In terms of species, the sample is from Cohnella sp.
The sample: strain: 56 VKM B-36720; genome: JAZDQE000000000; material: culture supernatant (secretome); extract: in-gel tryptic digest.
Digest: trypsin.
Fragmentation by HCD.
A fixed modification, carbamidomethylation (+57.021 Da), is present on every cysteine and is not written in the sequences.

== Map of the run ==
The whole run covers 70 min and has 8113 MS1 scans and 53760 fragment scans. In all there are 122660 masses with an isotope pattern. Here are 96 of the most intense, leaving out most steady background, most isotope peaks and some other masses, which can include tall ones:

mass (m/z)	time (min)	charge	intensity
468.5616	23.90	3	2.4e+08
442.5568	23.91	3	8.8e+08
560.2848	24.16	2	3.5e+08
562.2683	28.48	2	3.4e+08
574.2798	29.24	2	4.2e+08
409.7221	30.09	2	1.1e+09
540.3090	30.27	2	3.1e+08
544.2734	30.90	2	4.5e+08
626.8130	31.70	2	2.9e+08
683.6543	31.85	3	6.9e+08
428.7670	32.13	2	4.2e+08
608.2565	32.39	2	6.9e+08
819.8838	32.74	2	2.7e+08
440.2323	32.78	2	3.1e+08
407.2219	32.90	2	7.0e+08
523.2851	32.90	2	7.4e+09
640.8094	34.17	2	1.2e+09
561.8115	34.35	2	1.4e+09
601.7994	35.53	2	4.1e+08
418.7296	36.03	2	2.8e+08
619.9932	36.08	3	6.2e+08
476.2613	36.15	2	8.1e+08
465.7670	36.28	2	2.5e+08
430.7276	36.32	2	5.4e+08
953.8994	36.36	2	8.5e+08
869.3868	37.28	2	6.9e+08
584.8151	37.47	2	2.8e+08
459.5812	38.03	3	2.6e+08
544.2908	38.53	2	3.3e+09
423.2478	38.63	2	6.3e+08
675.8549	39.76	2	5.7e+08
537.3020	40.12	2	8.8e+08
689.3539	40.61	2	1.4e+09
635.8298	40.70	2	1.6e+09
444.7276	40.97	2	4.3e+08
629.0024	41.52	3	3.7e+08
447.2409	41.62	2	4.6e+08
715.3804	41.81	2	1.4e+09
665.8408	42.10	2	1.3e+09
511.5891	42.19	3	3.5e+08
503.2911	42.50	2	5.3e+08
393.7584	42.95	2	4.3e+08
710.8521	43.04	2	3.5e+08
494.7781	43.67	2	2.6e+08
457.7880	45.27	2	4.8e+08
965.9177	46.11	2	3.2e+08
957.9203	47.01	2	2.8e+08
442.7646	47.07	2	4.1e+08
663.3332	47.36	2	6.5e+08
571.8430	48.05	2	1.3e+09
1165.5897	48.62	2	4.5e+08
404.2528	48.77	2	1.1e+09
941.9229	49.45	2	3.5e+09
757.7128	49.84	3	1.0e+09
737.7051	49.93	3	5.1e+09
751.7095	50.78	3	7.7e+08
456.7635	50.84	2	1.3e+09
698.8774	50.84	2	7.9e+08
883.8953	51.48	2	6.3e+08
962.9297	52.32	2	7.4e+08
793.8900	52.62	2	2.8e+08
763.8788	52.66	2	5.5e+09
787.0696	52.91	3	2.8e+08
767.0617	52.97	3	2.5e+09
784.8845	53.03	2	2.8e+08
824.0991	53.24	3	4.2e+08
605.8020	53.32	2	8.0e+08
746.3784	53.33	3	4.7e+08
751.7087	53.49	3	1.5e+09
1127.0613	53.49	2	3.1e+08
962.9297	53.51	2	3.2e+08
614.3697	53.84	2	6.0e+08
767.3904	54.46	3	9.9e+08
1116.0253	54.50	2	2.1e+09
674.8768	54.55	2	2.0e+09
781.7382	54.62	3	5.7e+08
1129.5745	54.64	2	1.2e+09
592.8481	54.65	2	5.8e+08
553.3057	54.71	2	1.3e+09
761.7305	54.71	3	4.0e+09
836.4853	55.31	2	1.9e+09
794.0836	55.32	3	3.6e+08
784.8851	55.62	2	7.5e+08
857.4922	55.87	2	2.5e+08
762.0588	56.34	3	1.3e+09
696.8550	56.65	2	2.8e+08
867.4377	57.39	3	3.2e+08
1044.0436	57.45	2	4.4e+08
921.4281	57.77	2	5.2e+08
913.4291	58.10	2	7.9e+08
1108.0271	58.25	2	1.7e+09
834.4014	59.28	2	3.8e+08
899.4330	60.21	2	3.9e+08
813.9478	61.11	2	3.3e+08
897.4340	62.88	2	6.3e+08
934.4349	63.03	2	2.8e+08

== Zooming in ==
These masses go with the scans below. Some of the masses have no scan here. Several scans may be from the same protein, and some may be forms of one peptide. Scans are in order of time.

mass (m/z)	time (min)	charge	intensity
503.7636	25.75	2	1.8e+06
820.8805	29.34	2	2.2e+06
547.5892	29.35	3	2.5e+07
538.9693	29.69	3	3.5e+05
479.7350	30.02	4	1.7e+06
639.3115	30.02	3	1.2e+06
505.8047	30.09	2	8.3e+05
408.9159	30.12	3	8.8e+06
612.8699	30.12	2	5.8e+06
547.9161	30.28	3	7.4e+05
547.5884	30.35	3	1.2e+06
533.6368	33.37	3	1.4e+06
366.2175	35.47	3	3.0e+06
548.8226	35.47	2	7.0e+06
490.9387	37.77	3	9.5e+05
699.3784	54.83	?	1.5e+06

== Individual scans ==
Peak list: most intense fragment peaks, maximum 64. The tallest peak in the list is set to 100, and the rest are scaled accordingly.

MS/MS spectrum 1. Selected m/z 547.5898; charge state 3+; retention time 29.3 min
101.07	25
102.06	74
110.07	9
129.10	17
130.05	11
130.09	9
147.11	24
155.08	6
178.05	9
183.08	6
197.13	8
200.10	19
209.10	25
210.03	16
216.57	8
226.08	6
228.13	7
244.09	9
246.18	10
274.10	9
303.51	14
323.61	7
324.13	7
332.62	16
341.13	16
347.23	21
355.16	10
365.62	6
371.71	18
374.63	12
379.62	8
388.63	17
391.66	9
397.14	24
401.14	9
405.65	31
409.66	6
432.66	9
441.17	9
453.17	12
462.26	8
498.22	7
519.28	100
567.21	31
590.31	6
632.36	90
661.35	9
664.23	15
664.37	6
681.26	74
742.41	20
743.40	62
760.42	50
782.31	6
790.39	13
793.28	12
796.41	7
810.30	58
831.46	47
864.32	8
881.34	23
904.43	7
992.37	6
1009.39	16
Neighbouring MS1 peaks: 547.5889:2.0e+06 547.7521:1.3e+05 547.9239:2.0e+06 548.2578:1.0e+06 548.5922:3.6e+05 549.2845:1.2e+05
Matched peaks:
101.07  immonium Q
102.06  immonium E
110.07  immonium H
129.10  y1-H2O
130.09  y1-NH3
147.11  y1
200.10  internal-AQ
209.10  b2
226.08  internal-EN-H2O
244.09  internal-EN
246.18  y2
274.10  internal-GDT
324.13  b3
332.62  b6-NH3 2+
341.13  b6 2+
347.23  y3
371.71  y7-H2O 2+
397.14  b7-NH3 2+
405.65  b7 2+
432.66  b8-NH3 2+
441.17  b8 2+
453.17  b4
462.26  y4
519.28  y5
567.21  b5
632.36  y6
664.23  b6-NH3
681.26  b6
742.41  y7-H2O
743.40  y7-NH3
760.42  y7
793.28  b7-NH3
810.30  b7
831.46  y8
864.32  b8-NH3
881.34  b8
992.37  b9-NH3
1009.39  b9
First choice: AHDENNEAQIGDTVK (firm)
Source protein: Small ribosomal subunit protein uS17 (rpsQ, A0ABT6T992, Cohnella hashimotonis)

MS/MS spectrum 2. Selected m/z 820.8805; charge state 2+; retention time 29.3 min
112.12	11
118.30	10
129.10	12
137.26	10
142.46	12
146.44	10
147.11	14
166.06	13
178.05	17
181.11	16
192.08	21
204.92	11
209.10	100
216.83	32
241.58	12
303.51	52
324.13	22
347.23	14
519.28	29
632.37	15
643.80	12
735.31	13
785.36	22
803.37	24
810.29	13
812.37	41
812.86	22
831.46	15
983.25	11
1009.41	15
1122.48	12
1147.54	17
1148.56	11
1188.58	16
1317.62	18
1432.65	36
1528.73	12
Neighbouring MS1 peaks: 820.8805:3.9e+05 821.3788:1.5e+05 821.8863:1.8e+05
The same neutral mass as scan 1, at another charge and at about the same time. Recurring here: that scan's b2, b3, b7, b9, y1, y3, y5 and y8.
Matched peaks:
129.10  y1-H2O
147.11  y1
181.11  a2
209.10  b2
324.13  b3
347.23  y3
519.28  y5
785.36  y14 2+
810.29  b7
812.37  precursor-NH3 2+
831.46  y8
1009.41  b9
1122.48  b10
1188.58  y11
1317.62  y12
1432.65  y13
First choice: AHDENNEAQIGDTVK (firm)
Source protein: Small ribosomal subunit protein uS17 (rpsQ, A0ABT6T992, Cohnella hashimotonis)

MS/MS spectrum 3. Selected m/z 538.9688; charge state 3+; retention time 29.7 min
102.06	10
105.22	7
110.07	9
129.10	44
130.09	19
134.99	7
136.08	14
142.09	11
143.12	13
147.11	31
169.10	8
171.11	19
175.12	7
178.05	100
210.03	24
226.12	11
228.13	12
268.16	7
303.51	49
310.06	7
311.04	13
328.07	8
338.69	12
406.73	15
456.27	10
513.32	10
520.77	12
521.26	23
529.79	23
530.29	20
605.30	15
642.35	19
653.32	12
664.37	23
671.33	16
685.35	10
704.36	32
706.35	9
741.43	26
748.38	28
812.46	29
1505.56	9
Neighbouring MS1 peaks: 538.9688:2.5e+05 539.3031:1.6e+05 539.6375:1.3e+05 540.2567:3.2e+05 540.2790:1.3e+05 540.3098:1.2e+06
Matched peaks:
102.06  immonium E
110.07  immonium H
129.10  y1-H2O
130.09  y1-NH3
147.11  y1
406.73  y7 2+
456.27  y8 2+
605.30  b5
642.35  y5
704.36  b6
741.43  y6
812.46  y7
First choice: M[Oxidation]DKTIVVAVETHKK (firm)
Source protein: Small ribosomal subunit protein uS17 (rpsQ, A0ABT6T992, Cohnella hashimotonis)

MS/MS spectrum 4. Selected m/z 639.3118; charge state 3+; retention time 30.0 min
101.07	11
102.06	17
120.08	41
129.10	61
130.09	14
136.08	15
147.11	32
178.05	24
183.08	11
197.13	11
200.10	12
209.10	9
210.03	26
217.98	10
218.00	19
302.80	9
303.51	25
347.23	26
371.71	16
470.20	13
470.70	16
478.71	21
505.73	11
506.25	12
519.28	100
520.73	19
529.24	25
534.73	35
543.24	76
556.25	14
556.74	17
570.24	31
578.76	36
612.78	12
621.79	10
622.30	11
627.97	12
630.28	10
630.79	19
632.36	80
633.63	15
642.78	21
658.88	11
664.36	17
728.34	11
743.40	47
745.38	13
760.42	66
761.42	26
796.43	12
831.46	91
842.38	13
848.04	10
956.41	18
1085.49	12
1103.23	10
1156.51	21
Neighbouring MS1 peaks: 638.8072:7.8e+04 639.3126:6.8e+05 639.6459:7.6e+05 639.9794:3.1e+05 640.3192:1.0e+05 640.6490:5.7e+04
Against scan 1, the neutral mass is about 275.17 Da heavier. Recurring here: that scan's y1, y3, y5, y6, y7 and y8. Moved by the same mass, divided by the ion's charge: scan 1's b4 to 728.34 (b6 here), b5 to 842.38 (b7 here), b6 2+ to 478.71 (b8 2+ here), b7 2+ to 543.24 (b9 2+ here), b8 to 1156.51 (b10 here).
Matched peaks:
101.07  immonium Q
102.06  immonium E
120.08  immonium F
129.10  y1-H2O
130.09  y1-NH3
147.11  y1
200.10  internal-AQ
209.10  internal-AH
347.23  y3
371.71  y7-H2O 2+
470.20  b8-NH3 2+
470.70  b8-NH3 2+ isotope
478.71  b8 2+
519.28  y5
534.73  b9-NH3 2+
543.24  b9 2+
570.24  b10-NH3 2+
578.76  b10 2+
632.36  y6
633.63  precursor-NH3 3+
642.78  b11 2+
728.34  b6
743.40  y7-NH3
760.42  y7
831.46  y8
842.38  b7
1156.51  b10
First choice: FKAHDENNEAQIGDTVK (firm)
Source protein: Small ribosomal subunit protein uS17 (rpsQ, A0ABT6T992, Cohnella hashimotonis)

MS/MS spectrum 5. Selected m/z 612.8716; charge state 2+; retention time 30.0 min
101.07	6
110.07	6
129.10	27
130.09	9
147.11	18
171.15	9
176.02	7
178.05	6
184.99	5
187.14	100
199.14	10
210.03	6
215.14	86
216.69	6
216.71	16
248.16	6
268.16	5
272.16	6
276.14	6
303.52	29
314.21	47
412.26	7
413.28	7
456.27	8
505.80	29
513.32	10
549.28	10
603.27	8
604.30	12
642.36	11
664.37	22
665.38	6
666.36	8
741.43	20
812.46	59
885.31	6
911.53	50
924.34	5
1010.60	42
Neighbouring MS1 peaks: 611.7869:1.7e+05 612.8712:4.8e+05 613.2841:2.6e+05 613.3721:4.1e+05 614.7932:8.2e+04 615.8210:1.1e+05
Relative to scan 3, the neutral mass is about 390.16 Da lighter. Shared peaks include scan 3's y1, y5, y6, y7 and y8 2+. Moved by the same mass: that scan's b5 to 215.14 (b2 here), b6 to 314.21 (b3 here).
Matched peaks:
110.07  immonium H
129.10  y1-H2O
130.09  y1-NH3
147.11  y1
171.15  internal-VV-CO
187.14  a2
199.14  internal-VV
215.14  b2
314.21  b3
412.26  y3
413.28  b4
456.27  y8 2+
505.80  y9 2+
513.32  y4
642.36  y5
741.43  y6
812.46  y7
911.53  y8
1010.60  y9
First choice: TIVVAVETHKK (firm)
Source protein: Small ribosomal subunit protein uS17 (rpsQ, A0ABT6T992, Cohnella hashimotonis)

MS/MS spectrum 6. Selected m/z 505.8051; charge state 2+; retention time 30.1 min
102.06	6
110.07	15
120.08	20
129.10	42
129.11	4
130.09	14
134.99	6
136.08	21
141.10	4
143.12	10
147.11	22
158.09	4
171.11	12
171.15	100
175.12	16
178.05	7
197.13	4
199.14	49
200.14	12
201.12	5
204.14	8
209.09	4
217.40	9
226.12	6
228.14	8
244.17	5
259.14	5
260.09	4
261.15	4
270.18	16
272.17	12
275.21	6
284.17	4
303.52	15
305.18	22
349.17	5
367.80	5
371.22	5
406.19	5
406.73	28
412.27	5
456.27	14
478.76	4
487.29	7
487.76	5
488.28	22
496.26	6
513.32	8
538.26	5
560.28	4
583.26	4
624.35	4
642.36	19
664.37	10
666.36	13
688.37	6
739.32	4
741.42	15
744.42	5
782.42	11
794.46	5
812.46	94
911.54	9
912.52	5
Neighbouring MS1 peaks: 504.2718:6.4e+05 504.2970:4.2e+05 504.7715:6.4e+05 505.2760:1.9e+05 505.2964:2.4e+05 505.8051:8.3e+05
Against scan 5, this peptide measures about 214.13 Da lighter. The two peak together, so the shorter may have broken off the longer in the ion source. Recurring here: that scan's y1, y3, y4, y5, y6, y7, y8 and y8 2+. Shifted by that mass: scan 5's b4 to 199.14 (b2 here).
Matched peaks:
102.06  immonium E
110.07  immonium H
129.10  y1-H2O
130.09  y1-NH3
143.12  internal-VA-CO
147.11  y1
171.11  internal-VA
171.15  a2
199.14  b2
270.18  b3
275.21  y2
371.22  y6 2+
406.73  y7 2+
412.27  y3
456.27  y8 2+
513.32  y4
624.35  y5-H2O
642.36  y5
741.42  y6
794.46  y7-H2O
812.46  y7
911.54  y8
First choice: VVAVETHKK (firm)
Source protein: Small ribosomal subunit protein uS17 (rpsQ, A0ABT6T992, Cohnella hashimotonis)

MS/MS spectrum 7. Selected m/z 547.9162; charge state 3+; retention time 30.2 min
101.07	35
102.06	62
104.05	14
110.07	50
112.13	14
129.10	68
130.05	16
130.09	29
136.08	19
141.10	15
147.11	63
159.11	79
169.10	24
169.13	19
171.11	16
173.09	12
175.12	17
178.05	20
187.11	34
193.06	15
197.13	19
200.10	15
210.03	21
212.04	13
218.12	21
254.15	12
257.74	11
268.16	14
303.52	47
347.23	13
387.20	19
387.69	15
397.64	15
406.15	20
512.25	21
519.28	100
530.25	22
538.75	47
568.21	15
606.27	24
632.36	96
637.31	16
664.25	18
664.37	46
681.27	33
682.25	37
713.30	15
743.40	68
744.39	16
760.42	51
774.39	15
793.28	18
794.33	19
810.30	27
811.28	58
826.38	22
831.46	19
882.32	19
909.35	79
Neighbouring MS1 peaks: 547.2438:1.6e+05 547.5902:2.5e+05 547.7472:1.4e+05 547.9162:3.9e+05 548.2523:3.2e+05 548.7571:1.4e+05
Against scan 1, this peptide measures about 0.98 Da heavier. Recurring here: scan 1's y1, y3, y5, y6, y7 and y8. Shifted by that mass, divided by the ion's charge: that scan's b5 to 568.21, b6 to 682.25, b7 to 811.28, b7 2+ to 406.15, b8 to 882.32.
Matched peaks:
101.07  immonium Q
102.06  immonium E
110.07  immonium H
129.10  y1-H2O
130.09  y1-NH3
147.11  y1
347.23  y3
397.64  b7-NH3 2+
406.15  b7 2+
519.28  y5
568.21  b5
632.36  y6
682.25  b6
743.40  y7-NH3
760.42  y7
793.28  b7-H2O
811.28  b7
831.46  y8
882.32  b8
First choice: AHDEN[Deamidated]NEAQIGDTVK (fair) / AHDENN[Deamidated]EAQIGDTVK (speculative)
Positional isomers that this scan does not fully resolve.
Source protein: Small ribosomal subunit protein uS17 (rpsQ, A0ABT6T992, Cohnella hashimotonis)

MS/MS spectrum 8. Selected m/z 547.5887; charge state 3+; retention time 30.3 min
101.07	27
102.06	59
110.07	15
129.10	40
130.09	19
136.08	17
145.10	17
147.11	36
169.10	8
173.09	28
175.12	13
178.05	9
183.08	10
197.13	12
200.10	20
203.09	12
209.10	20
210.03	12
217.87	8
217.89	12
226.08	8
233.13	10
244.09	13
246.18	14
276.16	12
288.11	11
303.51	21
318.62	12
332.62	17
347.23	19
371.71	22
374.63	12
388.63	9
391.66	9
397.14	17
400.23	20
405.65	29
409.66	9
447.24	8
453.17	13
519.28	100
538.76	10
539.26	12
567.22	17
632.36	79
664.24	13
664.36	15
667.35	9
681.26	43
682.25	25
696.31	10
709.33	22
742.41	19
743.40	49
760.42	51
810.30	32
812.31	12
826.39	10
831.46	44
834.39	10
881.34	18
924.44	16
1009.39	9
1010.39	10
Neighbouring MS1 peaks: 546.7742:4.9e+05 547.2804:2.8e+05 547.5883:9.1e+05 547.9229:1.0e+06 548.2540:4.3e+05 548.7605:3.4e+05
The same neutral mass as scan 2, in a different charge state. Shared peaks include scan 2's b2, b7, b9, y1, y3, y5 and y8.
Matched peaks:
101.07  immonium Q
102.06  immonium E
110.07  immonium H
129.10  y1-H2O
130.09  y1-NH3
147.11  y1
200.10  internal-AQ
209.10  b2
226.08  internal-EN-H2O
244.09  internal-EN
246.18  y2
332.62  b6-NH3 2+
347.23  y3
371.71  y7-H2O 2+
397.14  b7-NH3 2+
405.65  b7 2+
453.17  b4
519.28  y5
567.22  b5
632.36  y6
681.26  b6
742.41  y7-H2O
743.40  y7-NH3
760.42  y7
810.30  b7
831.46  y8
881.34  b8
1009.39  b9
1010.39  b9 isotope
First choice: AHDENNEAQIGDTVK (firm)
Source protein: Small ribosomal subunit protein uS17 (rpsQ, A0ABT6T992, Cohnella hashimotonis)

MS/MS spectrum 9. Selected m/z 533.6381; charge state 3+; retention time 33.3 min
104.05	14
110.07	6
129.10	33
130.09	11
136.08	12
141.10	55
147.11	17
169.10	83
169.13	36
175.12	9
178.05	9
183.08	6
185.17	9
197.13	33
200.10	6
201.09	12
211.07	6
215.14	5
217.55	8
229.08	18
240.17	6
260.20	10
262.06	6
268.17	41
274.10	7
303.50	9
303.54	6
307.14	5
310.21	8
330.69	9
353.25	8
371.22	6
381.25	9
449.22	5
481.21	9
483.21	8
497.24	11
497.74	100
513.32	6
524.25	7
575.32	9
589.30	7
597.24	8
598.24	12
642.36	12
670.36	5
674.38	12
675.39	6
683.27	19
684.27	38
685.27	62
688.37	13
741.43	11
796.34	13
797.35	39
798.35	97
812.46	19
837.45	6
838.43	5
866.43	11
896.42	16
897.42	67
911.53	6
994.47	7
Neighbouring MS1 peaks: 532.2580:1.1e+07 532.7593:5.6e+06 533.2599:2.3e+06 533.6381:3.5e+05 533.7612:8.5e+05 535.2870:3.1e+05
Against scan 3, the neutral mass is about 15.99 Da lighter. Recurring here: scan 3's y1, y5, y6 and y7. Moved by the same mass: scan 3's b5 to 589.30, b6 to 688.37.
Matched peaks:
104.05  immonium M
110.07  immonium H
129.10  y1-H2O
130.09  y1-NH3
147.11  y1
371.22  y6 2+
513.32  y4
589.30  b5
642.36  y5
670.36  b6-H2O
688.37  b6
741.43  y6
812.46  y7
911.53  y8
First choice: MDKTIVVAVETHKK (good)
Source protein: Small ribosomal subunit protein uS17 (rpsQ, A0ABT6T992, Cohnella hashimotonis)

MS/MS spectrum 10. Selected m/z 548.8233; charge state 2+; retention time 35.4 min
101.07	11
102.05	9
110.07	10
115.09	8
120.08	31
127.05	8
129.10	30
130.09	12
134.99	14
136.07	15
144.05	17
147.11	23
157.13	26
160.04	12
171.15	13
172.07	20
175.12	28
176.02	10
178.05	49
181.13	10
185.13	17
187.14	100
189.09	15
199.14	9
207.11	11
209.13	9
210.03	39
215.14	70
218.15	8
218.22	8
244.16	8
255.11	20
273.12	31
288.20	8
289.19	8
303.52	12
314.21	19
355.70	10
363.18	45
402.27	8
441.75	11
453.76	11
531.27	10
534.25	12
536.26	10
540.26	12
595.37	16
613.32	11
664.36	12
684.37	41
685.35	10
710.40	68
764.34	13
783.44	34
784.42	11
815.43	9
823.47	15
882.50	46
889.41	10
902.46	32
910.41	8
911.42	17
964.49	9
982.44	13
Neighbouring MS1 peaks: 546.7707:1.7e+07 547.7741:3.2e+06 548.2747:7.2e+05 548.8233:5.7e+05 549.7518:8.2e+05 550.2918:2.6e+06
Relative to scan 5, this peptide measures about 128.10 Da lighter. The peaks in common include scan 5's b2, b3 and y1. Shifted by that mass, divided by the ion's charge: scan 5's y7 to 684.37 (y6 here), y8 to 783.44 (y7 here), y9 to 882.50 (y8 here), y9 2+ to 441.75 (y8 2+ here).
Matched peaks:
102.05  immonium E
110.07  immonium H
129.10  y1-H2O
130.09  y1-NH3
147.11  y1
187.14  a2
215.14  b2
314.21  b3
441.75  y8 2+
684.37  y6
783.44  y7
882.50  y8
First choice: TIVVAVETHK (firm)
Source protein: Small ribosomal subunit protein uS17 (rpsQ, A0ABT6T992, Cohnella hashimotonis)

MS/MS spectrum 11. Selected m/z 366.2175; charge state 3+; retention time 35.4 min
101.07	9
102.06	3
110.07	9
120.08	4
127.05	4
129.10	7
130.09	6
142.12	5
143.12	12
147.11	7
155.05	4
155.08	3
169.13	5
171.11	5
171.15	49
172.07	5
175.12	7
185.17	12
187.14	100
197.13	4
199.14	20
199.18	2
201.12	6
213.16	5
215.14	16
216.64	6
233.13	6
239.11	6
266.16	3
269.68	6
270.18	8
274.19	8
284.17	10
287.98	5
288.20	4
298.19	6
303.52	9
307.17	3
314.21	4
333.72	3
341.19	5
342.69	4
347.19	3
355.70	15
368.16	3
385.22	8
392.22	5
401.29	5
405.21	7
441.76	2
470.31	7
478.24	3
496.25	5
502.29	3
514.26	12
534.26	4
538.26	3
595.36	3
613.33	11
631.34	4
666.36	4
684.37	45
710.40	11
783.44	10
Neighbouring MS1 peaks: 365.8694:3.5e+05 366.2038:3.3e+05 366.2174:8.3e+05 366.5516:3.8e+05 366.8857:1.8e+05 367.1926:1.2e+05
The same neutral mass as scan 10, at another charge and at about the same time. The peaks in common include that scan's b2, b3, y1, y6, y7 and y8 2+.
Matched peaks:
102.06  immonium E
110.07  immonium H
129.10  y1-H2O
130.09  y1-NH3
143.12  internal-VA-CO
147.11  y1
171.11  internal-VA
171.15  internal-VV-CO
185.17  internal-IV-CO
187.14  a2
197.13  b2-H2O
199.14  internal-VV
213.16  internal-IV
215.14  b2
239.11  internal-TH
266.16  y2-H2O
270.18  internal-VVA
284.17  y2
307.17  y5 2+
314.21  b3
342.69  y6 2+
368.16  internal-ETH
385.22  y3
392.22  y7 2+
441.76  y8 2+
496.25  y4-H2O
514.26  y4
613.33  y5
666.36  y6-H2O
684.37  y6
783.44  y7
First choice: TIVVAVETHK (firm)
Source protein: Small ribosomal subunit protein uS17 (rpsQ, A0ABT6T992, Cohnella hashimotonis)

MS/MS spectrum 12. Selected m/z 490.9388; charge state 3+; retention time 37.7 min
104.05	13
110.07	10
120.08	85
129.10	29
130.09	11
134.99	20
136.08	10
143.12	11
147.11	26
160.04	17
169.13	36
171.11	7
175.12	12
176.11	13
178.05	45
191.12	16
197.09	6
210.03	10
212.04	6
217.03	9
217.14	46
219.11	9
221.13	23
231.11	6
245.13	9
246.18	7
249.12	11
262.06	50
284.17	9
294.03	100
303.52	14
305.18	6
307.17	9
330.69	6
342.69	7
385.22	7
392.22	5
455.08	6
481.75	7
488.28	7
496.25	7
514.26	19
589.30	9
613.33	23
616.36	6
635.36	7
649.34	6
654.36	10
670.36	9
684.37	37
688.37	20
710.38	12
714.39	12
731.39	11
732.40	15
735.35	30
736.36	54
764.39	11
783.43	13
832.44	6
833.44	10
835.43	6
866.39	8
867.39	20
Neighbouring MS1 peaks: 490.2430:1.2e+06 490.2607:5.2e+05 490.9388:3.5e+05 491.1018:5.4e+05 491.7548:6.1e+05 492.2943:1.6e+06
Compared with scan 9, the neutral mass is about 128.10 Da lighter. Recurring here: that scan's b5, b6 and y1. Shifted by that mass, divided by the ion's charge: scan 9's y4 to 385.22 (y3 here), y5 to 514.26 (y4 here), y6 to 613.33 (y5 here), y6 2+ to 307.17 (y5 2+ here), y7 to 684.37 (y6 here).
Matched peaks:
104.05  immonium M
110.07  immonium H
129.10  y1-H2O
130.09  y1-NH3
147.11  y1
249.12  y4-NH3 2+
284.17  y2
307.17  y5 2+
342.69  y6 2+
385.22  y3
392.22  y7 2+
496.25  y4-H2O
514.26  y4
589.30  b5
613.33  y5
670.36  b6-H2O
684.37  y6
688.37  b6
783.43  y7
First choice: MDKTIVVAVETHK (firm)
Source protein: Small ribosomal subunit protein uS17 (rpsQ, A0ABT6T992, Cohnella hashimotonis)
Likely co-fragmented peptide: FAEFAAQAK (2+, m/z 491.76): b2 219.11, y5 488.28, y6 635.36, y7 764.39, y8 835.43

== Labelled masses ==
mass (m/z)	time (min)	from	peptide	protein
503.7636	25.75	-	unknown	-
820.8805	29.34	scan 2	AHDENNEAQIGDTVK	rpsQ
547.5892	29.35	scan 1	AHDENNEAQIGDTVK	rpsQ
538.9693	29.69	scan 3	M[Oxidation]DKTIVVAVETHKK	rpsQ
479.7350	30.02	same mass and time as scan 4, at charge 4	FKAHDENNEAQIGDTVK	rpsQ
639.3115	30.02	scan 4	FKAHDENNEAQIGDTVK	rpsQ
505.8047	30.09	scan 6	VVAVETHKK	rpsQ
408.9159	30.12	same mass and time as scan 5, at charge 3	TIVVAVETHKK	rpsQ
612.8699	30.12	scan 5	TIVVAVETHKK	rpsQ
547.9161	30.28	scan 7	AHDEN[Deamidated]NEAQIGDTVK (site uncertain)	rpsQ
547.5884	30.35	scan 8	AHDENNEAQIGDTVK	rpsQ
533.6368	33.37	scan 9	MDKTIVVAVETHKK	rpsQ
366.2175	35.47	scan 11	TIVVAVETHK	rpsQ
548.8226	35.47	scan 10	TIVVAVETHK	rpsQ
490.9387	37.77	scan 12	MDKTIVVAVETHK	rpsQ
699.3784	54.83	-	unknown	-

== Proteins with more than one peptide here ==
- Scans 1, 2, 3, 4, 5, 6, 7, 8, 9, 10, 11 and 12: 7 peptides of Small ribosomal subunit protein uS17 (rpsQ, A0ABT6T992, Cohnella hashimotonis). These scans cover residues 19-32 and 46-62 of its 87 residues.